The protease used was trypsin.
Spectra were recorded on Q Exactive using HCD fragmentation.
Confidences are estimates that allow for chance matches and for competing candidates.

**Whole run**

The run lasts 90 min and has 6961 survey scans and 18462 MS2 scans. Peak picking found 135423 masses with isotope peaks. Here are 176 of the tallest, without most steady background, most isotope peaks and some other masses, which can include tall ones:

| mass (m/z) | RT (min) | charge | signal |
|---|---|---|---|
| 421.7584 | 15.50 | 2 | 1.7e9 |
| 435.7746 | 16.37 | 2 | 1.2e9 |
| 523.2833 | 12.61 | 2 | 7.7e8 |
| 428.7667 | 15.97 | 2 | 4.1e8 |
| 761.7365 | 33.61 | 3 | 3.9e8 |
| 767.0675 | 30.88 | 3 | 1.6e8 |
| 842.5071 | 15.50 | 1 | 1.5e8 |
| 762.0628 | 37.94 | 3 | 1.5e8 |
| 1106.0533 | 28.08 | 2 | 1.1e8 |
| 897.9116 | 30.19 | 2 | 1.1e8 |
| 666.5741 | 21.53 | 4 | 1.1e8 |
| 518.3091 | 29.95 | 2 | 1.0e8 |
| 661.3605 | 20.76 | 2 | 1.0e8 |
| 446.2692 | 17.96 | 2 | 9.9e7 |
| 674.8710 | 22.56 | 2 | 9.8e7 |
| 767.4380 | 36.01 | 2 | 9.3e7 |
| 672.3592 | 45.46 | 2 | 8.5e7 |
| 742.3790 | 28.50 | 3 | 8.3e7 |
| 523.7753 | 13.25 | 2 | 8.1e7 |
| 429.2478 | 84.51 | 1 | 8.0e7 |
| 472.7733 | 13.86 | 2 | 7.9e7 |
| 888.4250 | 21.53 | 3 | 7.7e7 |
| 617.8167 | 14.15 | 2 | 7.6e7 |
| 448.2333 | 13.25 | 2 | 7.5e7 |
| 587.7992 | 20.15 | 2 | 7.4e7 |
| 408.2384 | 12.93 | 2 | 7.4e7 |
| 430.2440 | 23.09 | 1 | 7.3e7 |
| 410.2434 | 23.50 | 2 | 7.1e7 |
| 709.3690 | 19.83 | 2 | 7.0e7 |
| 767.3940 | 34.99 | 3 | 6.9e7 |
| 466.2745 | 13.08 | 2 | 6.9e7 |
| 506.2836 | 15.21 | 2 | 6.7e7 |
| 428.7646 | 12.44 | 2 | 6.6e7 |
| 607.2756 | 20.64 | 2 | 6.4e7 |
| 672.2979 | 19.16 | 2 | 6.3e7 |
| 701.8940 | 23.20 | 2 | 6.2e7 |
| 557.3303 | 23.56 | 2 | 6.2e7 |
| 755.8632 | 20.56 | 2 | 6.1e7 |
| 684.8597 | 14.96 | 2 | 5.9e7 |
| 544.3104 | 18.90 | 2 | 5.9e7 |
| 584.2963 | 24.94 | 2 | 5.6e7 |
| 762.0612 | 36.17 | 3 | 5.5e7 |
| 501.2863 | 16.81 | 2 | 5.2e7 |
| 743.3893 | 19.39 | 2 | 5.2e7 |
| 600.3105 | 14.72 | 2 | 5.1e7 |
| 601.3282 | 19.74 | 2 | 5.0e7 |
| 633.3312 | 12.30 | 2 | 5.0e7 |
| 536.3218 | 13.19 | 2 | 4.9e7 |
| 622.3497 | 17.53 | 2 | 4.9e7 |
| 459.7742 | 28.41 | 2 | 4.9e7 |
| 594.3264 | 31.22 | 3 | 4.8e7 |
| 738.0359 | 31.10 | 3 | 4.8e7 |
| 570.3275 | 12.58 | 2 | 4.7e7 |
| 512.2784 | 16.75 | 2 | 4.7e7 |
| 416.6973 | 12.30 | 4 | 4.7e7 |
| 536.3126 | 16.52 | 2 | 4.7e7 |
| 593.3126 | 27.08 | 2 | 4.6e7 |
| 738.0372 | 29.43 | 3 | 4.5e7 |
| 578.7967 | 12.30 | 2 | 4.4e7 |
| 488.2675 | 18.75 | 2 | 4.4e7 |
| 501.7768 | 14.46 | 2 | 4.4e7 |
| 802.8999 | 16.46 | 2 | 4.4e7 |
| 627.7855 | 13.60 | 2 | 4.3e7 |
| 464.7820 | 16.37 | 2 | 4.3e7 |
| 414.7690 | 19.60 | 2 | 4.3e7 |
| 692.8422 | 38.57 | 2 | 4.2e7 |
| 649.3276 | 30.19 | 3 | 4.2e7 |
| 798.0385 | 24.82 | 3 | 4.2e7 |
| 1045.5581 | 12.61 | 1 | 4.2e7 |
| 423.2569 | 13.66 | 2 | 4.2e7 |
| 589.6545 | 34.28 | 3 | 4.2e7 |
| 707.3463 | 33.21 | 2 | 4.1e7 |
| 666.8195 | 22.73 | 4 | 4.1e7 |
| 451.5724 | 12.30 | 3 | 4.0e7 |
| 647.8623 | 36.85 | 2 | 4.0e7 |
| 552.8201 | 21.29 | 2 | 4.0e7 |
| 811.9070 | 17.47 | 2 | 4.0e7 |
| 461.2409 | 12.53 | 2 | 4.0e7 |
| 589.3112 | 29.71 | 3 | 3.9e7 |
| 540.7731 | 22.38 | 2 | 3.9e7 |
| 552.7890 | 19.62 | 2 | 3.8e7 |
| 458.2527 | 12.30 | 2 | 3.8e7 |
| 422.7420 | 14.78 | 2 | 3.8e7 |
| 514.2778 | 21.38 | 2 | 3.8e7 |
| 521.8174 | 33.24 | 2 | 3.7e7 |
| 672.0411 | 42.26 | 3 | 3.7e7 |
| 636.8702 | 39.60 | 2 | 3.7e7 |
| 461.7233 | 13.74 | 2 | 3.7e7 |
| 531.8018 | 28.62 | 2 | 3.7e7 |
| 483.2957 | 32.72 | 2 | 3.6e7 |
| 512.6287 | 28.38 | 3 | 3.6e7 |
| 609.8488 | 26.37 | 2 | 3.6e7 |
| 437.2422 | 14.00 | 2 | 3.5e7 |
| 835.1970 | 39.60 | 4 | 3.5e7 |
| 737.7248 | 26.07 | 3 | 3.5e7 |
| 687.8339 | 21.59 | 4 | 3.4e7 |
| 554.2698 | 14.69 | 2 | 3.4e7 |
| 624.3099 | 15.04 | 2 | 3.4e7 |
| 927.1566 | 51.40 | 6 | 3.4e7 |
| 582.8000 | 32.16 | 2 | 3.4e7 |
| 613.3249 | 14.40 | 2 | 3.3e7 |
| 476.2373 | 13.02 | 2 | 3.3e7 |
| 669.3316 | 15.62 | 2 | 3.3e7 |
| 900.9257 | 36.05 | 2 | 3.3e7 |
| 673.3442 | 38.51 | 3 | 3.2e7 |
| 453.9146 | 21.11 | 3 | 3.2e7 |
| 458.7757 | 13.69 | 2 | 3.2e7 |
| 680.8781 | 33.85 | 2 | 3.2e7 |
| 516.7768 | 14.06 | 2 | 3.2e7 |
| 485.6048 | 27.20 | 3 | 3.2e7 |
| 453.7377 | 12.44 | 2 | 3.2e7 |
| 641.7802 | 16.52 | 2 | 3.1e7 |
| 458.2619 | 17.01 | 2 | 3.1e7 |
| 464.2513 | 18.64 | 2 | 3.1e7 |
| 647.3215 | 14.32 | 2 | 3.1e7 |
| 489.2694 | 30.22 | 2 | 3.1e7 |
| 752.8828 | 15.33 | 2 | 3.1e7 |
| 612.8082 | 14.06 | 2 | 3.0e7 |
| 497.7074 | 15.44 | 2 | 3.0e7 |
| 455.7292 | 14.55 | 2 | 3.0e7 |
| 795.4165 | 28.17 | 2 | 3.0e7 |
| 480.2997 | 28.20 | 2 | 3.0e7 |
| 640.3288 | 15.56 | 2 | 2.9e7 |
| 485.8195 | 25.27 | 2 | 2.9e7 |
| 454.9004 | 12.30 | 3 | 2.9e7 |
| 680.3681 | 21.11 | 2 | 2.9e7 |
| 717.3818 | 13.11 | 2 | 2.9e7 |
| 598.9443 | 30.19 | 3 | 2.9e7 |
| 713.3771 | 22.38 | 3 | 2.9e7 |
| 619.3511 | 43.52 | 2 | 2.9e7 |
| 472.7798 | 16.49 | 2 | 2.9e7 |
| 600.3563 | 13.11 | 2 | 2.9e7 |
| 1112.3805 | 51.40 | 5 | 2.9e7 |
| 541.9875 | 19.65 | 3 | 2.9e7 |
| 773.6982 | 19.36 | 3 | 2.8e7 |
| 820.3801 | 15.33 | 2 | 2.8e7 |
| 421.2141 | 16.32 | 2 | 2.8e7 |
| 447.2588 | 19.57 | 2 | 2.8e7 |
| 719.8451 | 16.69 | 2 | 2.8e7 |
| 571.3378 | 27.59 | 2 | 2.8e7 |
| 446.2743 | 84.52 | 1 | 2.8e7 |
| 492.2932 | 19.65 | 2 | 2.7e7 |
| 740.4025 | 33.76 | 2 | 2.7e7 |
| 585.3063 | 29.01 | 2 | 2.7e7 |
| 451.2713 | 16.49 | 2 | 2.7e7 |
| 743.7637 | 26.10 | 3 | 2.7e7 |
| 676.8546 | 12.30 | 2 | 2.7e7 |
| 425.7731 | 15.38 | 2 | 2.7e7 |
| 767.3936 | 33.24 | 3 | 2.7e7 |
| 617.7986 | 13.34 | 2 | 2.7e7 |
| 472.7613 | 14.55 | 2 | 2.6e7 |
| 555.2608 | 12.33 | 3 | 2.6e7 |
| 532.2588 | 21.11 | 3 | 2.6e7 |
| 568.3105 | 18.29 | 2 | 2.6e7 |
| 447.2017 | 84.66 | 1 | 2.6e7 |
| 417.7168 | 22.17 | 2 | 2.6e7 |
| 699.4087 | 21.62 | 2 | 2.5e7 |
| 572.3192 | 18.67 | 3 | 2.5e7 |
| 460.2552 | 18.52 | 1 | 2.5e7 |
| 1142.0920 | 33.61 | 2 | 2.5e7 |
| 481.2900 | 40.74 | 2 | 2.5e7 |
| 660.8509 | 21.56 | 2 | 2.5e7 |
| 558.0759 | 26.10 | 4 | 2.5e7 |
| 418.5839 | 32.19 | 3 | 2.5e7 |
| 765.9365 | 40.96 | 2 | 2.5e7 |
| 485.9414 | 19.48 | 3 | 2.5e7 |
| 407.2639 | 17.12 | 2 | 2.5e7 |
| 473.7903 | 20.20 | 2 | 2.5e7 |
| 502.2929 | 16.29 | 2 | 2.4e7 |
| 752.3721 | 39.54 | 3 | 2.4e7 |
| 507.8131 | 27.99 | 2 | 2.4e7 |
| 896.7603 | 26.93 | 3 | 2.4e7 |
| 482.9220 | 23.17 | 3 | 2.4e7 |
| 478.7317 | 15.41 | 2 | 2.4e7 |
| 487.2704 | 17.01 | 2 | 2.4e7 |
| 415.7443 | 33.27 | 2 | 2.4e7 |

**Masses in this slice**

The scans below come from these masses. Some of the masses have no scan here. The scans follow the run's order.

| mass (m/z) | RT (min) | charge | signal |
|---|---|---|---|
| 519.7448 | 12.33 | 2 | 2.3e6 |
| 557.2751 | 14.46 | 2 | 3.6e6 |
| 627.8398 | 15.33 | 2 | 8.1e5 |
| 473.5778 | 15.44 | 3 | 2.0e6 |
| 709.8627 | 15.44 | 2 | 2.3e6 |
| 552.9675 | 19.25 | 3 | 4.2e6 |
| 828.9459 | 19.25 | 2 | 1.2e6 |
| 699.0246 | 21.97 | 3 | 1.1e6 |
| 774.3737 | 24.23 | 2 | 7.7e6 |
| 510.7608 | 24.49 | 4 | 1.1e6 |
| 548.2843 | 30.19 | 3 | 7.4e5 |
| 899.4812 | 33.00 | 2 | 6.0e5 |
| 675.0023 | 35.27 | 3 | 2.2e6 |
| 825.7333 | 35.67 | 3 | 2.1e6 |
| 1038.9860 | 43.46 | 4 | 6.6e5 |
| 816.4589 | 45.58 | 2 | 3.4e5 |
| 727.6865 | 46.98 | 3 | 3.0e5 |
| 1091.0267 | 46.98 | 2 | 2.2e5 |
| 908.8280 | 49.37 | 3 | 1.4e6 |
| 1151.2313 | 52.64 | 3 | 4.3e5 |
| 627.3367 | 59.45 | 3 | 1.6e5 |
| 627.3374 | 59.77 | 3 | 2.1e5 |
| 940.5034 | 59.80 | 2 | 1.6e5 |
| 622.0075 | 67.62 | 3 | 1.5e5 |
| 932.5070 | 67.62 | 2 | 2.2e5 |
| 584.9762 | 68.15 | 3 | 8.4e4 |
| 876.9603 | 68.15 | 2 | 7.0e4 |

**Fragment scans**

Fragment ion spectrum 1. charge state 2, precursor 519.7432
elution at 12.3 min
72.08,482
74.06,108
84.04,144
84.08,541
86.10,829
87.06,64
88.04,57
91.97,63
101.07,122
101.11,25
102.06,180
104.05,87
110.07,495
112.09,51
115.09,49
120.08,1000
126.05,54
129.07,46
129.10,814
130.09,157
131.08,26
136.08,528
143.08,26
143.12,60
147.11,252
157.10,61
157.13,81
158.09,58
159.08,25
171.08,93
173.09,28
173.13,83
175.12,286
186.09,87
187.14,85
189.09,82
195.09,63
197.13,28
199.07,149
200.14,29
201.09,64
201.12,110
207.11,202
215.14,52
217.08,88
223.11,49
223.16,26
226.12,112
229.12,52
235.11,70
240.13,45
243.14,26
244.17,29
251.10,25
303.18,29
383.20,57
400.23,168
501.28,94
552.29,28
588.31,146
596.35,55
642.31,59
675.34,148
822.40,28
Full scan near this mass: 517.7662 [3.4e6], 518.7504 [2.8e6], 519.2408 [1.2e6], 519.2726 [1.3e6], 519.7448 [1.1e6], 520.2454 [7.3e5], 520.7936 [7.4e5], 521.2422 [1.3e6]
Peptide call: ESFSSTPQR
Estimated probability: 0.90
Peak annotations: 74.06 -> imm(T) | 84.04 -> imm(E-H2O) | 101.07 -> imm(Q) | 102.06 -> a1 | 112.09 -> imm(R-NH3) | 120.08 -> imm(F) | 158.09 -> y1-NH3 | 175.12 -> y1 | 189.09 -> a2 | 199.07 -> b2-H2O | 217.08 -> b2 | 303.18 -> y2 | 383.20 -> y3-NH3 | 400.23 -> y3 | 501.28 -> y4 | 588.31 -> y5 | 675.34 -> y6 | 822.40 -> y7

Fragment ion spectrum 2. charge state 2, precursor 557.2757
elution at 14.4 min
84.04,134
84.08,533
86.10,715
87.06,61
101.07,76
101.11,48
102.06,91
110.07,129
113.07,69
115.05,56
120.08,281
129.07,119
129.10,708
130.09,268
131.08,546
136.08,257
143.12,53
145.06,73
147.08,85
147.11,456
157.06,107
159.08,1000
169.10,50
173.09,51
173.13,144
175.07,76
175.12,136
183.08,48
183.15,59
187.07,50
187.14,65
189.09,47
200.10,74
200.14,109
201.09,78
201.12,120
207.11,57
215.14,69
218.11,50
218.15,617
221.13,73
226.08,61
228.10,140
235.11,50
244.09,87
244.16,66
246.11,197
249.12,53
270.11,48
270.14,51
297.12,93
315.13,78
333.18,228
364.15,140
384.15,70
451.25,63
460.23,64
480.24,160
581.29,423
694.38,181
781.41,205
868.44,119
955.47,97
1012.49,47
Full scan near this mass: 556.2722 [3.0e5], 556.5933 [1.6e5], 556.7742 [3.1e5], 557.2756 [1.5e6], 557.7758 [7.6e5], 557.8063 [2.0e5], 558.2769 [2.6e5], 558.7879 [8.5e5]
Peptide call: TGSSSITFDAK
Estimated probability: 0.99
Peak annotations: 84.08 -> imm(K-NH3) | 86.10 -> imm(L/I) | 101.11 -> imm(K) | 120.08 -> imm(F) | 129.10 -> y1-H2O | 130.09 -> y1-NH3 | 131.08 -> a2 | 145.06 -> GS internal | 147.08 -> SS-CO internal | 147.11 -> y1 | 157.06 -> SS-H2O internal | 159.08 -> b2 | 175.07 -> SS internal | 187.07 -> DA internal | 187.14 -> IT-CO internal | 200.14 -> y2-H2O | 201.12 -> y2-NH3 | 215.14 -> IT internal | 218.11 -> a3 | 218.15 -> y2 | 221.13 -> TF-CO internal | 228.10 -> b3-H2O | 246.11 -> b3 | 249.12 -> TF internal | 315.13 -> b4-H2O | 333.18 -> y3 | 364.15 -> TFD internal | 480.24 -> y4 | 581.29 -> y5 | 694.38 -> y6 | 781.41 -> y7 | 868.44 -> y8 | 955.47 -> y9 | 1012.49 -> y10

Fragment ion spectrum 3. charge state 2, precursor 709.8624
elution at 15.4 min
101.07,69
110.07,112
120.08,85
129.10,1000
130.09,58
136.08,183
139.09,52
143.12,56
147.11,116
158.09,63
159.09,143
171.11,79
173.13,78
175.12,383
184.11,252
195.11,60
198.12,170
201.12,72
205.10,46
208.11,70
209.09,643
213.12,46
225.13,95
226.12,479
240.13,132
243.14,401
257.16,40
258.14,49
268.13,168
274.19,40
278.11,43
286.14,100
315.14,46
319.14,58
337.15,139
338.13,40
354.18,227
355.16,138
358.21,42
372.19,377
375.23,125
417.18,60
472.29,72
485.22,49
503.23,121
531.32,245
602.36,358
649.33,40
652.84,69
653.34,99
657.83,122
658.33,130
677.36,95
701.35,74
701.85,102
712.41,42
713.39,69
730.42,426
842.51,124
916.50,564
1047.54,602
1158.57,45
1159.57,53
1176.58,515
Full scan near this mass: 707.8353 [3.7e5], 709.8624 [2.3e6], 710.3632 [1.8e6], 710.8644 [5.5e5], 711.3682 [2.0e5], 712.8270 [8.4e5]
Peptide call: NKEMWQAGVTVR
Estimated probability: 0.99
Peak annotations: 101.07 -> imm(Q) | 158.09 -> y1-NH3 | 159.09 -> imm(W) | 173.13 -> VT-CO internal | 175.12 -> y1 | 201.12 -> VT internal | 225.13 -> b2-H2O | 226.12 -> b2-NH3 | 240.13 -> KE-H2O internal | 243.14 -> b2 | 257.16 -> y2-NH3 | 258.14 -> KE internal | 274.19 -> y2 | 315.14 -> WQ internal | 354.18 -> b3-H2O | 355.16 -> b3-NH3 | 358.21 -> y3-NH3 | 372.19 -> b3 | 375.23 -> y3 | 485.22 -> b4-H2O | 503.23 -> b4 | 531.32 -> y5 | 602.36 -> y6 | 652.84 -> y11 2+ | 653.34 -> y11 2+ isotope | 701.35 -> precursor-NH3 2+ | 701.85 -> precursor-NH3 2+ isotope | 712.41 -> y7-H2O | 713.39 -> y7-NH3 | 730.42 -> y7 | 916.50 -> y8 | 1047.54 -> y9 | 1158.57 -> y10-H2O | 1159.57 -> y10-H2O isotope | 1176.58 -> y10

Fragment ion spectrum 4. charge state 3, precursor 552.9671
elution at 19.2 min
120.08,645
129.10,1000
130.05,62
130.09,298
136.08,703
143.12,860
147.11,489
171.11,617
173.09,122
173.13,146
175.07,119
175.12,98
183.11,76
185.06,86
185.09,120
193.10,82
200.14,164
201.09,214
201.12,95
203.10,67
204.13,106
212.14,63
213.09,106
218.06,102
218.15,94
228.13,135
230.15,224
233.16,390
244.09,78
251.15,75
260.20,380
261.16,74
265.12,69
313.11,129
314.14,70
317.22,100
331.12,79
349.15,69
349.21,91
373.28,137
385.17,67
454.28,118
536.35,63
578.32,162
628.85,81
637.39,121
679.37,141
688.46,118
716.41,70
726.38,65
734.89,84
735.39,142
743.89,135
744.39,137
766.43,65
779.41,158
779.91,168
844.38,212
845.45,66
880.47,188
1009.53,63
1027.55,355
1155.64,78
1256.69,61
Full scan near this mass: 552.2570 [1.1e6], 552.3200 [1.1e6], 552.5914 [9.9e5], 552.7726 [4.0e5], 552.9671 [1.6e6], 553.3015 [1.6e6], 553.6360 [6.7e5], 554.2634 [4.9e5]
Peptide call: VAETTKFNETYLLK
Estimated probability: 0.99
Peak annotations: 120.08 -> imm(F) | 129.10 -> y1-H2O | 130.09 -> y1-NH3 | 136.08 -> imm(Y) | 143.12 -> a2 | 147.11 -> y1 | 171.11 -> b2 | 173.09 -> AE-CO internal | 185.09 -> TT-H2O internal | 201.09 -> AE internal | 203.10 -> TT internal | 212.14 -> TK-H2O internal | 230.15 -> TK internal | 244.09 -> NE internal | 260.20 -> y2 | 265.12 -> TY internal | 373.28 -> y3 | 536.35 -> y4 | 578.32 -> y9 2+ | 628.85 -> y10 2+ | 637.39 -> y5 | 679.37 -> y11 2+ | 734.89 -> y12-H2O 2+ | 735.39 -> y12-H2O 2+ isotope | 743.89 -> y12 2+ | 744.39 -> y12 2+ isotope | 766.43 -> y6 | 779.41 -> y13 2+ | 779.91 -> y13 2+ isotope | 880.47 -> y7 | 1009.53 -> y8-H2O | 1027.55 -> y8 | 1155.64 -> y9 | 1256.69 -> y10

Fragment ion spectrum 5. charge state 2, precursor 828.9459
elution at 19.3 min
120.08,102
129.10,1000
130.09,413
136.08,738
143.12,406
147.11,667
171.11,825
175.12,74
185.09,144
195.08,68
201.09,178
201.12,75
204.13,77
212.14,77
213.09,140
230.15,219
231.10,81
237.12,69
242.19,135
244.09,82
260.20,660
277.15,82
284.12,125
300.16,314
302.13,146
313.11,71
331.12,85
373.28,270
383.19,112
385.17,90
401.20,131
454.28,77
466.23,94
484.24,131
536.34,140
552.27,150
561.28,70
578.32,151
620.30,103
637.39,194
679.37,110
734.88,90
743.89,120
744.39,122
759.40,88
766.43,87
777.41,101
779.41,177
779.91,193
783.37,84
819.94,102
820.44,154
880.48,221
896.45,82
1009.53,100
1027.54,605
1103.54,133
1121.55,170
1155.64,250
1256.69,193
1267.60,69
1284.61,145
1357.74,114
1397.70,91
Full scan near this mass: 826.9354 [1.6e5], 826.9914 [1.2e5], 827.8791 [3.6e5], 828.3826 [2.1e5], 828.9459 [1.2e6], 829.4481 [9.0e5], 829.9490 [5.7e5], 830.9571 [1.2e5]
The same neutral mass as scan 4, in a different charge state and at about the same time. The peaks in common include scan 4's y7, y8, y9, y9 2+, y10, y11 2+, y12 2+ and y13 2+.
Peptide call: VAETTKFNETYLLK
Estimated probability: 0.99
Peak annotations: 120.08 -> imm(F) | 129.10 -> y1-H2O | 130.09 -> y1-NH3 | 136.08 -> imm(Y) | 143.12 -> a2 | 147.11 -> y1 | 171.11 -> b2 | 201.09 -> AE internal | 212.14 -> TK-H2O internal | 213.09 -> ET-H2O internal | 230.15 -> TK internal | 231.10 -> ET internal | 242.19 -> y2-H2O | 244.09 -> NE internal | 260.20 -> y2 | 277.15 -> YL internal | 284.12 -> AET-H2O internal | 300.16 -> b3 | 302.13 -> AET internal | 373.28 -> y3 | 383.19 -> b4-H2O | 401.20 -> b4 | 484.24 -> b5-H2O | 536.34 -> y4 | 552.27 -> b10-H2O 2+ | 561.28 -> b10 2+ | 578.32 -> y9 2+ | 637.39 -> y5 | 679.37 -> y11 2+ | 734.88 -> y12-H2O 2+ | 743.89 -> y12 2+ | 744.39 -> y12 2+ isotope | 759.40 -> b7-H2O | 766.43 -> y6 | 777.41 -> b7 | 779.41 -> y13 2+ | 779.91 -> y13 2+ isotope | 819.94 -> precursor-H2O 2+ | 820.44 -> precursor-H2O 2+ isotope | 880.48 -> y7 | 1009.53 -> y8-H2O | 1027.54 -> y8 | 1103.54 -> b10-H2O | 1121.55 -> b10 | 1155.64 -> y9 | 1256.69 -> y10 | 1284.61 -> b11 | 1357.74 -> y11 | 1397.70 -> b12

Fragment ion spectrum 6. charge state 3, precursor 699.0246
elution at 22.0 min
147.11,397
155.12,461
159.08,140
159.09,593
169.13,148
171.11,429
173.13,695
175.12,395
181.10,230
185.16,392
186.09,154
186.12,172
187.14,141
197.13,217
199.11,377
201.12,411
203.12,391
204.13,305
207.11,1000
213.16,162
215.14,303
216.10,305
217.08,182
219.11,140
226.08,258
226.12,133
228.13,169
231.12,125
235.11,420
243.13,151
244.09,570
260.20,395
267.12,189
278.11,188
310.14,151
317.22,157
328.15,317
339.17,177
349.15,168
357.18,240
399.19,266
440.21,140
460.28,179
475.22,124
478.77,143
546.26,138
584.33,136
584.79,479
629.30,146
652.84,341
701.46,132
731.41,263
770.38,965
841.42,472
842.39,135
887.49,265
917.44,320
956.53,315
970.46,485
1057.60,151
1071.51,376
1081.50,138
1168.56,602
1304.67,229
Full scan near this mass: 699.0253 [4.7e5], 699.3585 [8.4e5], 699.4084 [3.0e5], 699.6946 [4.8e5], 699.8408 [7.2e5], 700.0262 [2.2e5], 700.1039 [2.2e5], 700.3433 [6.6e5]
Peptide call: AYNELTVGTDNTDLKAELK
Estimated probability: 0.90
Peak annotations: 147.11 -> y1 | 207.11 -> a2 | 235.11 -> b2 | 260.20 -> y2 | 349.15 -> b3 | 460.28 -> y4 | 652.84 -> y12 2+ | 701.46 -> y6 | 1304.67 -> y12
Probably mixed in: LVQGLGVGNGSVIGK [z=2] - 204.13 -> y2 | 213.16 -> b2 | 317.22 -> y3 | 731.41 -> y8 | 887.49 -> y10 | 1057.60 -> y12

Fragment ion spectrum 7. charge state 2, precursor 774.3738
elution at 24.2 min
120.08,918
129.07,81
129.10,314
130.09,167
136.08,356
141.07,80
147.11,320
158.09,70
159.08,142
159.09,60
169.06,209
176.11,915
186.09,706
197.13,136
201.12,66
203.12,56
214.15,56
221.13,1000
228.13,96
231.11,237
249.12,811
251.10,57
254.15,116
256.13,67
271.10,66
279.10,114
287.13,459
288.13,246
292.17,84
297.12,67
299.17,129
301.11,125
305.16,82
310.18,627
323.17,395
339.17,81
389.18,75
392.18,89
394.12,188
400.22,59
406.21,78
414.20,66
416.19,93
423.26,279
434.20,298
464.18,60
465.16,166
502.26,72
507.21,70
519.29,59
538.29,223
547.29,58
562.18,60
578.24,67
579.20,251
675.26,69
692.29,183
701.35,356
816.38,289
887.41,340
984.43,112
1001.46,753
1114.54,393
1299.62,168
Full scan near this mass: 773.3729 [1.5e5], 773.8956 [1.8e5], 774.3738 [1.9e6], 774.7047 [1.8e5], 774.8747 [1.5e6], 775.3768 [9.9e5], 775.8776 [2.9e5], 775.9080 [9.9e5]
Peptide call: FTGQINADYDIYK
Estimated probability: 0.99
Peak annotations: 120.08 -> imm(F) | 129.10 -> y1-H2O | 130.09 -> y1-NH3 | 136.08 -> imm(Y) | 141.07 -> TG-H2O internal | 147.11 -> y1 | 158.09 -> GQ-CO internal | 159.08 -> TG internal | 186.09 -> GQ internal | 221.13 -> a2 | 228.13 -> IN internal | 231.11 -> b2-H2O | 249.12 -> b2 | 251.10 -> DY-CO internal | 279.10 -> DY internal | 287.13 -> TGQ internal | 288.13 -> b3-H2O | 292.17 -> y2-H2O | 299.17 -> GQI internal | 301.11 -> NAD internal | 310.18 -> y2 | 392.18 -> YDI internal | 394.12 -> DYD internal | 400.22 -> TGQI internal | 406.21 -> a4 | 414.20 -> INAD internal | 416.19 -> b4-H2O | 423.26 -> y3 | 434.20 -> b4 | 464.18 -> NADY internal | 465.16 -> ADYD internal | 507.21 -> DYDI internal | 519.29 -> a5 | 538.29 -> y4 | 547.29 -> b5 | 701.35 -> y5 | 816.38 -> y6 | 887.41 -> y7 | 984.43 -> y8-NH3 | 1001.46 -> y8 | 1114.54 -> y9 | 1299.62 -> y11

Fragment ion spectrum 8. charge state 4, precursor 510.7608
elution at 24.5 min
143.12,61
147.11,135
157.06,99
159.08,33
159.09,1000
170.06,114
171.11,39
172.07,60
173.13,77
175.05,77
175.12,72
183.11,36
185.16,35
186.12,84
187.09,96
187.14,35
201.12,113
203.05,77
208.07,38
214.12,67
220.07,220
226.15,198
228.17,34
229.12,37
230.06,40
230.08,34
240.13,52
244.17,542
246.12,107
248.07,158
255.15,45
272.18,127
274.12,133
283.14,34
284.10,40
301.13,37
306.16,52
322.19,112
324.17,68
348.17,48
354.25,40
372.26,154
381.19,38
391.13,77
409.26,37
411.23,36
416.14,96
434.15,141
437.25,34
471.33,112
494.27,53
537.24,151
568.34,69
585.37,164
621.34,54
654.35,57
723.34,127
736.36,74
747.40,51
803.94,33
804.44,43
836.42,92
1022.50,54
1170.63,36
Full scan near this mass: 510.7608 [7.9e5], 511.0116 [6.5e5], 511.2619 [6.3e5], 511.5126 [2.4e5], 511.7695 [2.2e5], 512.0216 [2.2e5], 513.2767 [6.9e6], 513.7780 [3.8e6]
Peptide call: C[Carbamidomethyl]SWISVHGLNDWNVKPK
Estimated probability: 0.99
Peak annotations: 143.12 -> GL-CO internal | 147.11 -> y1 | 159.09 -> imm(W) | 171.11 -> GL internal | 173.13 -> IS-CO internal | 183.11 -> IS-H2O internal | 186.12 -> NV-CO internal | 201.12 -> IS internal | 214.12 -> NV internal | 220.07 -> a2 | 226.15 -> y2-H2O | 228.17 -> VK internal | 230.06 -> b2-H2O | 230.08 -> ND internal | 244.17 -> y2 | 246.12 -> SW-CO internal | 248.07 -> b2 | 274.12 -> SW internal | 301.13 -> WN internal | 306.16 -> SVH-H2O internal | 324.17 -> SVH internal | 354.25 -> y3-H2O | 372.26 -> y3 | 381.19 -> SVHG internal | 416.14 -> b3-H2O | 434.15 -> b3 | 437.25 -> ISVH internal | 471.33 -> y4 | 568.34 -> y5-NH3 | 585.37 -> y5 | 654.35 -> y11 2+ | 747.40 -> y13 2+ | 803.94 -> y14 2+ | 804.44 -> y14 2+ isotope | 1170.63 -> y10

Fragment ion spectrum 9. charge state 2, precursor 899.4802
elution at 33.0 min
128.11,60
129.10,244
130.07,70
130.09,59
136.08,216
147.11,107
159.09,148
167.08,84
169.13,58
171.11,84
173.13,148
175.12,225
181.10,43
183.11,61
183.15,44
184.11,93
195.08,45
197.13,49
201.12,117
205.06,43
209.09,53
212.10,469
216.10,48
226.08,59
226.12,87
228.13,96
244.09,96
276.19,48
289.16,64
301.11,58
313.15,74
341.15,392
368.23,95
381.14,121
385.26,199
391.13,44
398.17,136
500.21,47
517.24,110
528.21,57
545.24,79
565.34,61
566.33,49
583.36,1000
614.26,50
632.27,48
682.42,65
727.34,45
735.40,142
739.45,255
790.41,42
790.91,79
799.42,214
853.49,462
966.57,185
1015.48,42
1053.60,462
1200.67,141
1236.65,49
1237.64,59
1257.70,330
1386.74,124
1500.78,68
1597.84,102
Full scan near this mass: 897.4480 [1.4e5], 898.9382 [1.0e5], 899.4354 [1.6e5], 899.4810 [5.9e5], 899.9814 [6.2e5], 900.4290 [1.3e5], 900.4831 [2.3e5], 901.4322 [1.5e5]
Peptide call: VTPNEGFSINGVPTPLR
Estimated probability: 0.99
Peak annotations: 169.13 -> VP-CO internal | 173.13 -> a2 | 175.12 -> y1 | 183.11 -> b2-H2O | 184.11 -> PN-CO internal | 197.13 -> VP internal | 201.12 -> b2 | 212.10 -> PN internal | 216.10 -> NE-CO internal | 226.08 -> NE-H2O internal | 228.13 -> IN internal | 244.09 -> NE internal | 301.11 -> NEG internal | 313.15 -> TPN internal | 341.15 -> PNE internal | 368.23 -> y3-NH3 | 385.26 -> y3 | 398.17 -> PNEG internal | 545.24 -> PNEGF internal | 565.34 -> y5-H2O | 566.33 -> y5-NH3 | 583.36 -> y5 | 632.27 -> PNEGFS internal | 682.42 -> y6 | 727.34 -> b7-H2O | 739.45 -> y7 | 790.41 -> y15-H2O 2+ | 790.91 -> y15-NH3 2+ | 799.42 -> y15 2+ | 853.49 -> y8 | 966.57 -> y9 | 1053.60 -> y10 | 1200.67 -> y11 | 1257.70 -> y12 | 1386.74 -> y13 | 1500.78 -> y14 | 1597.84 -> y15

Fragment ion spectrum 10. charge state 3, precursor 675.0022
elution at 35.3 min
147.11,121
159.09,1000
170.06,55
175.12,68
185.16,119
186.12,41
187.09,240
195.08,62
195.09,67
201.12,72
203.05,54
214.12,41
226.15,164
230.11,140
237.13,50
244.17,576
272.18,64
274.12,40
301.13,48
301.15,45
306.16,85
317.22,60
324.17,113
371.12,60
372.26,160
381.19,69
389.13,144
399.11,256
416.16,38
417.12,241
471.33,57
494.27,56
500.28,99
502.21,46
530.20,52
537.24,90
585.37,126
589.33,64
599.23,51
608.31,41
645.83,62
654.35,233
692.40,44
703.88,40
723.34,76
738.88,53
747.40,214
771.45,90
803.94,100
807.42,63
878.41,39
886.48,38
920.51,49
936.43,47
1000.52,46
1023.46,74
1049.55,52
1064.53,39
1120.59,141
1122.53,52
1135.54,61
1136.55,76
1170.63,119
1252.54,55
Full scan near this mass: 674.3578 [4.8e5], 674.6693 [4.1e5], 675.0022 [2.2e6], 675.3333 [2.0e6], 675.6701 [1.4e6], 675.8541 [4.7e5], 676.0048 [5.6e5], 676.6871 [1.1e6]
Against scan 8, the neutral mass is about 17.03 Da lighter. Shared peaks include that scan's y2, y3, y4, y5, y10, y11 2+, y13 2+ and y14 2+. Moved by the same mass: that scan's b3 to 417.12.
Peptide call: C[Pyro-carbamidomethyl]SWISVHGLNDWNVKPK
Estimated probability: 0.70
Other contenders: anything else (0.30)
Peak annotations: 147.11 -> y1 | 159.09 -> imm(W) | 186.12 -> NV-CO internal | 195.09 -> HG internal | 201.12 -> IS internal | 203.05 -> a2 | 214.12 -> NV internal | 226.15 -> y2-H2O | 237.13 -> VH internal | 244.17 -> y2 | 274.12 -> SW internal | 301.13 -> WN internal | 306.16 -> SVH-H2O internal | 324.17 -> SVH internal | 372.26 -> y3 | 381.19 -> SVHG internal | 389.13 -> a3 | 399.11 -> b3-H2O | 416.16 -> NDW internal | 417.12 -> b3 | 471.33 -> y4 | 502.21 -> a4 | 530.20 -> b4 | 585.37 -> y5 | 599.23 -> b5-H2O | 645.83 -> y11-NH3 2+ | 654.35 -> y11 2+ | 703.88 -> y12 2+ | 738.88 -> y13-NH3 2+ | 747.40 -> y13 2+ | 771.45 -> y6 | 803.94 -> y14 2+ | 886.48 -> y7 | 1000.52 -> y8 | 1023.46 -> b9 | 1170.63 -> y10 | 1252.54 -> b11

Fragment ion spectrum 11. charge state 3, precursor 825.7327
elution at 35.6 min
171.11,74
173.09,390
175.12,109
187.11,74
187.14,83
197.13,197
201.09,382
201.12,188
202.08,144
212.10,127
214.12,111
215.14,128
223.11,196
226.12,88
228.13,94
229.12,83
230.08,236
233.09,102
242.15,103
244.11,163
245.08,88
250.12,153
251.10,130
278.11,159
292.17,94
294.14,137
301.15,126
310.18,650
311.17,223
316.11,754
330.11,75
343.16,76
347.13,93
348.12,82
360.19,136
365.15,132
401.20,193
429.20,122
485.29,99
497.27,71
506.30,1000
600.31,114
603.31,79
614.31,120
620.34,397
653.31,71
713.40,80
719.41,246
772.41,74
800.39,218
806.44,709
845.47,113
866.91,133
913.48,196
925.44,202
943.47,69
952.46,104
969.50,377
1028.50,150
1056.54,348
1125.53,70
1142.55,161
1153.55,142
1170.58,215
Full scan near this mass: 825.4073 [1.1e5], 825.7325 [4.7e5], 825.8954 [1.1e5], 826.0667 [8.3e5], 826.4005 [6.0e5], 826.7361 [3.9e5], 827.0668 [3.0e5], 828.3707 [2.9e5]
Peptide call: not identified

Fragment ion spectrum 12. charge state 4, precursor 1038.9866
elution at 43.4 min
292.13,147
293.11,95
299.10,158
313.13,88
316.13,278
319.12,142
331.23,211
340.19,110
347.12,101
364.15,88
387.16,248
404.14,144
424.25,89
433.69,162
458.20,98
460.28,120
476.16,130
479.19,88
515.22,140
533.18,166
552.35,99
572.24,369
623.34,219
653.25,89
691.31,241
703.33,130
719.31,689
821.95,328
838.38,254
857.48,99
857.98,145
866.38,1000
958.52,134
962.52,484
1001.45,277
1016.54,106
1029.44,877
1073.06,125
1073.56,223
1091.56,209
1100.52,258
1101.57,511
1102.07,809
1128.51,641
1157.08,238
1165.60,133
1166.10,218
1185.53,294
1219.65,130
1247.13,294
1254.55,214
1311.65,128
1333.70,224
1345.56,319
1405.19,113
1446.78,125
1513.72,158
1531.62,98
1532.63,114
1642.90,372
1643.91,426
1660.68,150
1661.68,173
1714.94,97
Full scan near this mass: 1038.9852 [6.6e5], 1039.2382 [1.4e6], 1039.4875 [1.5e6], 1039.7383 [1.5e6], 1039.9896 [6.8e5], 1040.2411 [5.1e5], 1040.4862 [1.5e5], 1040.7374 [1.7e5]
Peptide call: RDDANFFYVGC[Carbamidomethyl]WEYQGNDTTAPVLNKEPLEYEAIK
Estimated probability: 0.99
Peak annotations: 292.13 -> YQ internal | 293.11 -> EY internal | 316.13 -> WE internal | 319.12 -> C[Carbamidomethyl]W-CO internal | 331.23 -> y3 | 340.19 -> EPL internal | 347.12 -> C[Carbamidomethyl]W internal | 364.15 -> YEA internal | 387.16 -> b3 | 404.14 -> GC[Carbamidomethyl]W internal | 424.25 -> PVLN internal | 433.69 -> b7 2+ | 458.20 -> b4 | 460.28 -> y4 | 476.16 -> C[Carbamidomethyl]WE internal | 479.19 -> WEY internal | 515.22 -> b8 2+ | 533.18 -> GC[Carbamidomethyl]WE internal | 552.35 -> PVLNK internal | 572.24 -> b5 | 623.34 -> y5 | 691.31 -> a6 | 703.33 -> PLEYEA internal | 719.31 -> b6 | 821.95 -> y14 2+ | 838.38 -> a7 | 857.48 -> y15 2+ | 857.98 -> y15 2+ isotope | 866.38 -> b7 | 958.52 -> y17 2+ | 962.52 -> y8 | 1001.45 -> a8 | 1029.44 -> b8 | 1073.06 -> y19 2+ | 1073.56 -> y9-H2O | 1091.56 -> y9 | 1100.52 -> a9 | 1101.57 -> y20 2+ | 1102.07 -> y20 2+ isotope | 1128.51 -> b9 | 1157.08 -> y21-NH3 2+ | 1165.60 -> y21 2+ | 1166.10 -> y21 2+ isotope | 1185.53 -> b10 | 1219.65 -> y10 | 1247.13 -> y22 2+ | 1311.65 -> y23 2+ | 1333.70 -> y11 | 1345.56 -> b11 | 1446.78 -> y12 | 1642.90 -> y14 | 1643.91 -> y14 isotope | 1660.68 -> b13 | 1661.68 -> b13 isotope

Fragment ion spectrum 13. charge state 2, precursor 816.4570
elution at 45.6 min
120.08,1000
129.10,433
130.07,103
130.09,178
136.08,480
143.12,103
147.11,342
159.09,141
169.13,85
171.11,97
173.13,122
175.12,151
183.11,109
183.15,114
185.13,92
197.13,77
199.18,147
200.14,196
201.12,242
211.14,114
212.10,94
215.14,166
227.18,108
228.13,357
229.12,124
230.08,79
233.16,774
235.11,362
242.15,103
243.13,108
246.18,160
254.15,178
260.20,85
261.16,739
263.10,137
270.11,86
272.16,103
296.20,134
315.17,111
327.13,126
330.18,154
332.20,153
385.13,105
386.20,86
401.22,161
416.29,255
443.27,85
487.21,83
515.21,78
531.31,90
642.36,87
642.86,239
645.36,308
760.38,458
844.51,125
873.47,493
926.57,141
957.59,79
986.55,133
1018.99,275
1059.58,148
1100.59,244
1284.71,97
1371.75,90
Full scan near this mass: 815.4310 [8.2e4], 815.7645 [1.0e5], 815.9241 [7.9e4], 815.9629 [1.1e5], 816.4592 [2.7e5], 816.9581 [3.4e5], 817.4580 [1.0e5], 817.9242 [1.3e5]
Peptide call: FLASLNILNNDGIVK as its M+1 isotope
Estimated probability: 0.75
Other contenders: anything else (0.25)
Peak annotations: 120.08 -> imm(F) | 129.10 -> y1-H2O | 130.09 -> y1-NH3 | 147.11 -> y1 | 233.16 -> a2 | 246.18 -> y2 | 254.15 -> LAS-H2O internal | 261.16 -> b2 | 272.16 -> LAS internal | 315.17 -> SLN internal | 332.20 -> b3 | 386.20 -> ASLN internal | 401.22 -> b4-H2O | 416.29 -> y4 | 531.31 -> y5 | 645.36 -> y6

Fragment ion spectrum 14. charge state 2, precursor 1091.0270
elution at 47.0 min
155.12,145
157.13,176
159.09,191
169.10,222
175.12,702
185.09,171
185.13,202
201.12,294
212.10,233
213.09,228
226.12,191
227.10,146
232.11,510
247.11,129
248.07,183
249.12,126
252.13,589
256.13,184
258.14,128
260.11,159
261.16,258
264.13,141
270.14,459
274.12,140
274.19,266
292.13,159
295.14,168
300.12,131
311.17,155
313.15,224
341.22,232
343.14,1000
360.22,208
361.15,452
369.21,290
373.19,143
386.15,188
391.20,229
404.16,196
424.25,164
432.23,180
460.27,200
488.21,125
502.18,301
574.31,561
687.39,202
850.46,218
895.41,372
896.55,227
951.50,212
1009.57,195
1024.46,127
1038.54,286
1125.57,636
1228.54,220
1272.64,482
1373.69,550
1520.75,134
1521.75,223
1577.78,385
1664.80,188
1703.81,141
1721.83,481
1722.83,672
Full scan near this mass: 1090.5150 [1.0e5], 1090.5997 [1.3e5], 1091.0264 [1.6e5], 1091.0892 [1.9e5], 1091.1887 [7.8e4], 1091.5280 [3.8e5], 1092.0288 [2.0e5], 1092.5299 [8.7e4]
Peptide call: LSC[Carbamidomethyl]VGSGFTFSSTYINWVR
Estimated probability: 0.99
Peak annotations: 159.09 -> imm(W) | 175.12 -> y1 | 201.12 -> b2 | 232.11 -> C[Carbamidomethyl]V-CO internal | 248.07 -> SC[Carbamidomethyl] internal | 249.12 -> FT internal | 260.11 -> C[Carbamidomethyl]V internal | 274.12 -> SGF-H2O internal | 274.19 -> y2 | 292.13 -> SGF internal | 343.14 -> b3-H2O | 361.15 -> b3 | 391.20 -> YIN internal | 404.16 -> SC[Carbamidomethyl]VG internal | 460.27 -> y3 | 574.31 -> y4 | 687.39 -> y5 | 850.46 -> y6 | 951.50 -> y7 | 1038.54 -> y8 | 1125.57 -> y9 | 1272.64 -> y10 | 1373.69 -> y11 | 1520.75 -> y12 | 1521.75 -> y12 isotope | 1577.78 -> y13 | 1664.80 -> y14 | 1703.81 -> y15-H2O | 1721.83 -> y15 | 1722.83 -> y15 isotope

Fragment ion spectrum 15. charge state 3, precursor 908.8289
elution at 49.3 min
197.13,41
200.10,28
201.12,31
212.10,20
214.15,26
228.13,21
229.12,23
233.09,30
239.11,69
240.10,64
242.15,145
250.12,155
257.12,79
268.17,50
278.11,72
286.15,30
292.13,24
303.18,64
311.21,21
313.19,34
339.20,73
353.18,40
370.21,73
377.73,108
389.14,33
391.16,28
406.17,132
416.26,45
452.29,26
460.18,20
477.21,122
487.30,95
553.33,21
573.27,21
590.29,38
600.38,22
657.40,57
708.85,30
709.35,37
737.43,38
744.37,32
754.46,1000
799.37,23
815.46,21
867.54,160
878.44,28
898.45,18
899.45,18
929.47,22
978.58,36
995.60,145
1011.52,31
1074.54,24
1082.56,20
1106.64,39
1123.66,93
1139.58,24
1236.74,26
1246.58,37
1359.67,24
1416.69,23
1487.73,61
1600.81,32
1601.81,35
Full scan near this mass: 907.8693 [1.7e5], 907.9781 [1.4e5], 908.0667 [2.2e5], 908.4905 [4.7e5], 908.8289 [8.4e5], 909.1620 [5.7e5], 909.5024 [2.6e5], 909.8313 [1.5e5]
Peptide call: no reliable match

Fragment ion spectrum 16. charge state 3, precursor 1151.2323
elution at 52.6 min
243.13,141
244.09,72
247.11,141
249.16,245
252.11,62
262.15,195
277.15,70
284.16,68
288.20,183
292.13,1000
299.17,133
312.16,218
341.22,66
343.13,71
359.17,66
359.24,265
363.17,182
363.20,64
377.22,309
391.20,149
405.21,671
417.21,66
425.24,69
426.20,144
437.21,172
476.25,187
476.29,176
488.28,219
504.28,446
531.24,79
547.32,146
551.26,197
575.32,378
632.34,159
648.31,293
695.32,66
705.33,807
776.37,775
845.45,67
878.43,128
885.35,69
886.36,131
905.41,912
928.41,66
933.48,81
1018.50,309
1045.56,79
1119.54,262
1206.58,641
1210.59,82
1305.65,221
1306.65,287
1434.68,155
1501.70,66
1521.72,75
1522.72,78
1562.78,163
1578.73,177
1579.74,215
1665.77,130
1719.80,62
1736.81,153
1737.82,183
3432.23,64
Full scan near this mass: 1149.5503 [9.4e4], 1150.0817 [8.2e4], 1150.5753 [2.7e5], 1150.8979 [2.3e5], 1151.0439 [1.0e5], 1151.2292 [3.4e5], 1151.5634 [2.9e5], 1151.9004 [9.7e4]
Peptide call: GAYIVAGSDENPDVILVASGSEVSTLEAGC[Carbamidomethyl]EALR as its M+2 isotope
Estimated probability: 0.90
Other contenders: GAYIVAGSDEN[Deamidated]PDVILVASGSEVSTLEAGC[Carbamidomethyl]EALR as its M+1 isotope (0.05)
Peak annotations (first sequence): 243.13 -> LE internal | 244.09 -> EN internal | 249.16 -> YI-CO internal | 277.15 -> YI internal | 288.20 -> y2 | 292.13 -> b3 | 312.16 -> PDV internal | 341.22 -> IVAG internal | 359.24 -> y3 | 377.22 -> a4 | 405.21 -> b4 | 425.24 -> PDVI internal | 426.20 -> NPDV internal | 476.29 -> a5 | 488.28 -> y4 | 504.28 -> b5 | 547.32 -> a6 | 575.32 -> b6 | 632.34 -> b7 | 648.31 -> y5 | 705.33 -> y6 | 776.37 -> y7 | 905.41 -> y8 | 1018.50 -> y9 | 1119.54 -> y10 | 1206.58 -> y11 | 1305.65 -> y12 | 1306.65 -> y12 isotope | 1434.68 -> y13 | 1521.72 -> y14 | 1522.72 -> y14 isotope | 1578.73 -> y15 | 1579.74 -> y15 isotope | 1665.77 -> y16 | 1719.80 -> y17-NH3 | 1736.81 -> y17 | 1737.82 -> y17 isotope

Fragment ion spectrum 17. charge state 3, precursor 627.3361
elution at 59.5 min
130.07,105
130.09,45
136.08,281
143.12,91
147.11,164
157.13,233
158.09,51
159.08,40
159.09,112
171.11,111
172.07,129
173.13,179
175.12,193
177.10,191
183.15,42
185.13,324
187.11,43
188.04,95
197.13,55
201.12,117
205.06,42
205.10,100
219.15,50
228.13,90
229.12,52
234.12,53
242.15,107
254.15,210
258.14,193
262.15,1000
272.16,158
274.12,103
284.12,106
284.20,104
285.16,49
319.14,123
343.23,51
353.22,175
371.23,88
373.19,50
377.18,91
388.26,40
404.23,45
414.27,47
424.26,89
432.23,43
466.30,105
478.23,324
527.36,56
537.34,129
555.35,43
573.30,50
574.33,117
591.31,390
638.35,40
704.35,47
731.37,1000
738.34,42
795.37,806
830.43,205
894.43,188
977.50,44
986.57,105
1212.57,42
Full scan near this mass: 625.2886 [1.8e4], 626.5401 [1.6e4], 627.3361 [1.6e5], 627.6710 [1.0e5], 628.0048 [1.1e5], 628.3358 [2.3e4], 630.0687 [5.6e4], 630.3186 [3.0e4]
Peptide call: LASLGLLGNFVGM[Oxidation]LTDSR
Estimated probability: 0.99
Peak annotations: 143.12 -> LG-CO internal | 157.13 -> a2 | 158.09 -> y1-NH3 | 159.08 -> AS internal | 171.11 -> LG internal | 172.07 -> GN internal | 173.13 -> SL-CO internal | 175.12 -> y1 | 185.13 -> b2 | 201.12 -> SL internal | 205.06 -> GM[Oxidation] internal | 254.15 -> b3-H2O | 258.14 -> SLG internal | 262.15 -> y2 | 272.16 -> b3 | 284.20 -> LGL internal | 285.16 -> LGN internal | 319.14 -> GNF internal | 371.23 -> SLGL internal | 377.18 -> y3 | 424.26 -> b5-H2O | 432.23 -> LGNF internal | 478.23 -> y4 | 527.36 -> a6 | 537.34 -> b6-H2O | 555.35 -> b6 | 573.30 -> y5-H2O | 591.31 -> y5 | 731.37 -> y7-CH4SO | 738.34 -> y6 | 795.37 -> y7 | 830.43 -> y8-CH4SO | 894.43 -> y8 | 986.57 -> b10 | 1212.57 -> y11

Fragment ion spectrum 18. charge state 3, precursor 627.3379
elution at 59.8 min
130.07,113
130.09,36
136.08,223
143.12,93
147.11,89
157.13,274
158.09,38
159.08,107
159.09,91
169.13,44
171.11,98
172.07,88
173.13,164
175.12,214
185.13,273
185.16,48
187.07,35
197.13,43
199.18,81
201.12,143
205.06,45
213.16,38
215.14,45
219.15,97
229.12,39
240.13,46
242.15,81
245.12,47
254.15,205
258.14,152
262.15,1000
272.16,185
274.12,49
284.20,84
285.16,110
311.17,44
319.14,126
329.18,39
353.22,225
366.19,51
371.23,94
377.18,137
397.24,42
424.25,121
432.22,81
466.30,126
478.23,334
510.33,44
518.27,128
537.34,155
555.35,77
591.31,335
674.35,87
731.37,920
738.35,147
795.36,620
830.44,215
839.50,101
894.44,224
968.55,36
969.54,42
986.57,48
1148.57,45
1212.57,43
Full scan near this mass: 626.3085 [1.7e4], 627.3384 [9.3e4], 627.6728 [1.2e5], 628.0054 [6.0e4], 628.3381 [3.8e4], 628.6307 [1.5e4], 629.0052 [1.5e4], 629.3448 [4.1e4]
The same precursor as scan 17 and at about the same time. Recurring here: scan 17's y2, y3, y4, y5, y6, y7, y8 and y11.
Peptide call: LASLGLLGNFVGM[Oxidation]LTDSR
Estimated probability: 0.99
Peak annotations: 143.12 -> LG-CO internal | 157.13 -> a2 | 158.09 -> y1-NH3 | 159.08 -> AS internal | 171.11 -> LG internal | 172.07 -> GN internal | 173.13 -> SL-CO internal | 175.12 -> y1 | 185.13 -> b2 | 197.13 -> LT-H2O internal | 201.12 -> SL internal | 205.06 -> GM[Oxidation] internal | 215.14 -> LT internal | 240.13 -> SLG-H2O internal | 245.12 -> y2-NH3 | 254.15 -> b3-H2O | 258.14 -> SLG internal | 262.15 -> y2 | 272.16 -> b3 | 284.20 -> LGL internal | 285.16 -> LGN internal | 319.14 -> GNF internal | 329.18 -> ASLG internal | 371.23 -> SLGL internal | 377.18 -> y3 | 424.25 -> b5-H2O | 432.22 -> LGNF internal | 478.23 -> y4 | 537.34 -> b6-H2O | 555.35 -> b6 | 591.31 -> y5 | 674.35 -> y6-CH4SO | 731.37 -> y7-CH4SO | 738.35 -> y6 | 795.36 -> y7 | 830.44 -> y8-CH4SO | 839.50 -> b9 | 894.44 -> y8 | 968.55 -> b10-H2O | 969.54 -> b10-NH3 | 986.57 -> b10 | 1148.57 -> y11-CH4SO | 1212.57 -> y11

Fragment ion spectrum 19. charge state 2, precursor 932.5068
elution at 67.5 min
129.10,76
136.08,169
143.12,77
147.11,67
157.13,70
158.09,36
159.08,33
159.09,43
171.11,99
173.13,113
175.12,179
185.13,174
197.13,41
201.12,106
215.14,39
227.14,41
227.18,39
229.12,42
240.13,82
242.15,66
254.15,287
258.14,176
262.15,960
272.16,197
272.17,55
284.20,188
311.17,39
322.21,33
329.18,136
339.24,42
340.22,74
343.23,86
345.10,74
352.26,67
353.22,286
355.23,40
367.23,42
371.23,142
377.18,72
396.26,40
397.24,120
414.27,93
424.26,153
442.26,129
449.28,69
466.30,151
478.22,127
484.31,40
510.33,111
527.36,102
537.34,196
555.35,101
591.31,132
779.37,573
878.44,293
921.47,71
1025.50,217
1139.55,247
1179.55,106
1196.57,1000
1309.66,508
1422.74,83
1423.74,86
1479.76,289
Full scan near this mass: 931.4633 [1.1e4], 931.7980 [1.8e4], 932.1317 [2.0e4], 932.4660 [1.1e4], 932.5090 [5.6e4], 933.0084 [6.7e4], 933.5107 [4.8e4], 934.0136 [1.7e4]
Relative to scan 17, this peptide measures about 15.99 Da lighter. Shared peaks include scan 17's b2, b3, b6, y1, y2, y3, y4 and y5. Shifted by that mass: that scan's y7 to 779.37, y8 to 878.44, y11 to 1196.57.
Peptide call: LASLGLLGNFVGMLTDSR
Estimated probability: 0.99
Peak annotations: 143.12 -> LG-CO internal | 157.13 -> a2 | 158.09 -> y1-NH3 | 159.08 -> AS internal | 171.11 -> LG internal | 173.13 -> SL-CO internal | 175.12 -> y1 | 185.13 -> b2 | 197.13 -> LT-H2O internal | 201.12 -> SL internal | 215.14 -> LT internal | 227.18 -> LL internal | 240.13 -> SLG-H2O internal | 254.15 -> b3-H2O | 258.14 -> SLG internal | 262.15 -> y2 | 272.16 -> b3 | 284.20 -> LGL internal | 329.18 -> ASLG internal | 367.23 -> b4-H2O | 371.23 -> SLGL internal | 377.18 -> y3 | 414.27 -> a5 | 424.26 -> b5-H2O | 442.26 -> b5 | 478.22 -> y4 | 527.36 -> a6 | 537.34 -> b6-H2O | 555.35 -> b6 | 591.31 -> y5 | 779.37 -> y7 | 878.44 -> y8 | 1025.50 -> y9 | 1139.55 -> y10 | 1179.55 -> y11-NH3 | 1196.57 -> y11 | 1309.66 -> y12 | 1422.74 -> y13 | 1423.74 -> y13 isotope | 1479.76 -> y14

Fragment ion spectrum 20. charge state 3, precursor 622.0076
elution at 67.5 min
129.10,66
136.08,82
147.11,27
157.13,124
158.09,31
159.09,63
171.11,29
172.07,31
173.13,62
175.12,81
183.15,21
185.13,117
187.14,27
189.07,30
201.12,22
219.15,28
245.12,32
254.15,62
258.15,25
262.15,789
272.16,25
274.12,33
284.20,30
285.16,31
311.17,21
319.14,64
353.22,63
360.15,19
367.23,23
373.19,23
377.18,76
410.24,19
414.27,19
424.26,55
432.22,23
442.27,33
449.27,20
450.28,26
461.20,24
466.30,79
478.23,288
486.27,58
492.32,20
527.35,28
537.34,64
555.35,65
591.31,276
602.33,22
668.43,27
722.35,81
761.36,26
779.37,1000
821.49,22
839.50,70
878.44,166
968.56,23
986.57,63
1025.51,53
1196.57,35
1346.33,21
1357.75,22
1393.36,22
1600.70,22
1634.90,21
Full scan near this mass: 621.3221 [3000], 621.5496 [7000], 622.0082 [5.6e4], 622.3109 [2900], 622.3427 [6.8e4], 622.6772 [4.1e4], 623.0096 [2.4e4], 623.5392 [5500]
Same neutral mass as scan 19, at another charge and at about the same time. Shared peaks include that scan's y2, y3, y4, y5, y7, y8, y9 and y11.
Peptide call: LASLGLLGNFVGMLTDSR
Estimated probability: 0.99
Peak annotations: 157.13 -> a2 | 158.09 -> y1-NH3 | 171.11 -> LG internal | 172.07 -> GN internal | 173.13 -> SL-CO internal | 175.12 -> y1 | 185.13 -> b2 | 189.07 -> GM internal | 201.12 -> SL internal | 245.12 -> y2-NH3 | 254.15 -> b3-H2O | 258.15 -> SLG internal | 262.15 -> y2 | 272.16 -> b3 | 284.20 -> LGL internal | 285.16 -> LGN internal | 319.14 -> GNF internal | 360.15 -> y3-NH3 | 367.23 -> b4-H2O | 377.18 -> y3 | 414.27 -> a5 | 424.26 -> b5-H2O | 432.22 -> LGNF internal | 442.27 -> b5 | 461.20 -> y4-NH3 | 478.23 -> y4 | 527.35 -> a6 | 537.34 -> b6-H2O | 555.35 -> b6 | 591.31 -> y5 | 668.43 -> b7 | 722.35 -> y6 | 761.36 -> y7-H2O | 779.37 -> y7 | 821.49 -> b9-H2O | 839.50 -> b9 | 878.44 -> y8 | 968.56 -> b10-H2O | 986.57 -> b10 | 1025.51 -> y9 | 1196.57 -> y11

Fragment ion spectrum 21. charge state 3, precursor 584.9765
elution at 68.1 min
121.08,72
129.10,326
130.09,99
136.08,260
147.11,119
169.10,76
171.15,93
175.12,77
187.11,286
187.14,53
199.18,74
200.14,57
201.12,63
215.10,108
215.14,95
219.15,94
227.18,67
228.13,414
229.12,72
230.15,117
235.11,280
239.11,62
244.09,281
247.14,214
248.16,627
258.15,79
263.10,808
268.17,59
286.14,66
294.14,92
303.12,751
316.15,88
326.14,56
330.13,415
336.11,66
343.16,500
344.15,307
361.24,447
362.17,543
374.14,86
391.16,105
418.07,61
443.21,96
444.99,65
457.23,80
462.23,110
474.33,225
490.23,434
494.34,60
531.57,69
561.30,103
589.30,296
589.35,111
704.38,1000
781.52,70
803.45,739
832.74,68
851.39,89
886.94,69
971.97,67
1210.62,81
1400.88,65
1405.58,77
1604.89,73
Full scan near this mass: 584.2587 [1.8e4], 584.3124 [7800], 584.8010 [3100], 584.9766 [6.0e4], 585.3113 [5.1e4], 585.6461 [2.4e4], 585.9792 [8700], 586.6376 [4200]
Peptide call: VQDFVFDVVDDLLTK
Estimated probability: 0.99
Peak annotations: 129.10 -> y1-H2O | 130.09 -> y1-NH3 | 147.11 -> y1 | 187.11 -> DV-CO internal | 187.14 -> LT-CO internal | 199.18 -> LL-CO internal | 200.14 -> a2 | 201.12 -> DL-CO internal | 215.10 -> DV internal | 215.14 -> LT internal | 219.15 -> FV-CO internal | 227.18 -> LL internal | 228.13 -> b2 | 229.12 -> DL internal | 230.15 -> y2-H2O | 235.11 -> DF-CO internal | 244.09 -> QD internal | 247.14 -> FV internal | 248.16 -> y2 | 263.10 -> DF internal | 326.14 -> b3-NH3 | 330.13 -> VDD internal | 343.16 -> b3 | 344.15 -> DDL internal | 361.24 -> y3 | 362.17 -> DFV internal | 391.16 -> QDF internal | 443.21 -> VDDL internal | 457.23 -> DDLL internal | 462.23 -> a4 | 474.33 -> y4 | 490.23 -> b4 | 561.30 -> a5 | 589.30 -> b5 | 589.35 -> y5 | 704.38 -> y6 | 803.45 -> y7 | 851.39 -> b7

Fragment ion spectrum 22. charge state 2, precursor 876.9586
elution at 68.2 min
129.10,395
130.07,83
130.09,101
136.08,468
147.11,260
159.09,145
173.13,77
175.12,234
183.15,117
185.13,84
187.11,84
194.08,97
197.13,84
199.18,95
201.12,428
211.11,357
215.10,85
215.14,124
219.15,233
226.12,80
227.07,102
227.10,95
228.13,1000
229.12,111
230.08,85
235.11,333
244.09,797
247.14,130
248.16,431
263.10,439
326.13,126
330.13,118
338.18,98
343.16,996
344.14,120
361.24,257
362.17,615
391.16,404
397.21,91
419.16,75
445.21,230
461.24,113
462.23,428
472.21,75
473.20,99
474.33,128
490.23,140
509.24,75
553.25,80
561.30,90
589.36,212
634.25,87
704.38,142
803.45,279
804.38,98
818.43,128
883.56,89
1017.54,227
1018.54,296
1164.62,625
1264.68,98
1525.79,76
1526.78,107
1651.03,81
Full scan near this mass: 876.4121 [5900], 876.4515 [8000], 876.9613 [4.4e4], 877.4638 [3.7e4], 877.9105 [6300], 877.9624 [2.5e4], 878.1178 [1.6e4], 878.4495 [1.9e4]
Same neutral mass as scan 21, at another charge and at about the same time. Shared peaks include that scan's b4, y1, y2, y3, y4, y5, y6 and y7.
Peptide call: VQDFVFDVVDDLLTK
Estimated probability: 0.99
Peak annotations: 129.10 -> y1-H2O | 130.09 -> y1-NH3 | 147.11 -> y1 | 187.11 -> DV-CO internal | 197.13 -> LT-H2O internal | 201.12 -> DL-CO internal | 211.11 -> b2-NH3 | 215.10 -> DV internal | 215.14 -> LT internal | 219.15 -> FV-CO internal | 228.13 -> b2 | 229.12 -> DL internal | 235.11 -> DF-CO internal | 244.09 -> QD internal | 247.14 -> FV internal | 248.16 -> y2 | 263.10 -> DF internal | 326.13 -> b3-NH3 | 330.13 -> VDD internal | 343.16 -> b3 | 344.14 -> DDL internal | 361.24 -> y3 | 362.17 -> DFV internal | 391.16 -> QDF internal | 461.24 -> VFDV internal | 462.23 -> a4 | 472.21 -> b4-H2O | 473.20 -> b4-NH3 | 474.33 -> y4 | 490.23 -> b4 | 509.24 -> DFVF internal | 589.36 -> y5 | 704.38 -> y6 | 803.45 -> y7 | 1017.54 -> y9 | 1164.62 -> y10

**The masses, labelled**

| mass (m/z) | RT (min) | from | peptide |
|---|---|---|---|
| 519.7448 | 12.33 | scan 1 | ESFSSTPQR |
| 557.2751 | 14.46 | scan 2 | TGSSSITFDAK |
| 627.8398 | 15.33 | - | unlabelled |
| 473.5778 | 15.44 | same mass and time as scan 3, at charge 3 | NKEMWQAGVTVR |
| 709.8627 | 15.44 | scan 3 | NKEMWQAGVTVR |
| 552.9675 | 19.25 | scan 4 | VAETTKFNETYLLK |
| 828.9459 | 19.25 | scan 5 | VAETTKFNETYLLK |
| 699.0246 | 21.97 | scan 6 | AYNELTVGTDNTDLKAELK |
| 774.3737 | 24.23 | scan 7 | FTGQINADYDIYK |
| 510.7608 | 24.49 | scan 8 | C[Carbamidomethyl]SWISVHGLNDWNVKPK |
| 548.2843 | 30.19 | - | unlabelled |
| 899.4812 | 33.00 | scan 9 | VTPNEGFSINGVPTPLR |
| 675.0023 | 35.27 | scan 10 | C[Pyro-carbamidomethyl]SWISVHGLNDWNVKPK (uncertain) |
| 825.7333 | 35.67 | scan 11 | unlabelled |
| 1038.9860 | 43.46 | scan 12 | RDDANFFYVGC[Carbamidomethyl]WEYQGNDTTAPVLNKEPLEYEAIK |
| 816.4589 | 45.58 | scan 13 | FLASLNILNNDGIVK as its M+1 isotope (uncertain) |
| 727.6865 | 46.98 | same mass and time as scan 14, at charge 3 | LSC[Carbamidomethyl]VGSGFTFSSTYINWVR |
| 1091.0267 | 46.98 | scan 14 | LSC[Carbamidomethyl]VGSGFTFSSTYINWVR |
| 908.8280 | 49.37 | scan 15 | unlabelled |
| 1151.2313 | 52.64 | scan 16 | GAYIVAGSDENPDVILVASGSEVSTLEAGC[Carbamidomethyl]EALR as its M+2 isotope |
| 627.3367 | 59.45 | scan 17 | LASLGLLGNFVGM[Oxidation]LTDSR |
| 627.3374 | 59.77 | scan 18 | LASLGLLGNFVGM[Oxidation]LTDSR |
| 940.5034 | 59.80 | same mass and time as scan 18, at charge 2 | LASLGLLGNFVGM[Oxidation]LTDSR |
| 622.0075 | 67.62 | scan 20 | LASLGLLGNFVGMLTDSR |
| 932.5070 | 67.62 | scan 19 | LASLGLLGNFVGMLTDSR |
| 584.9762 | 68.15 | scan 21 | VQDFVFDVVDDLLTK |
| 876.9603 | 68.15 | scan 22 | VQDFVFDVVDDLLTK |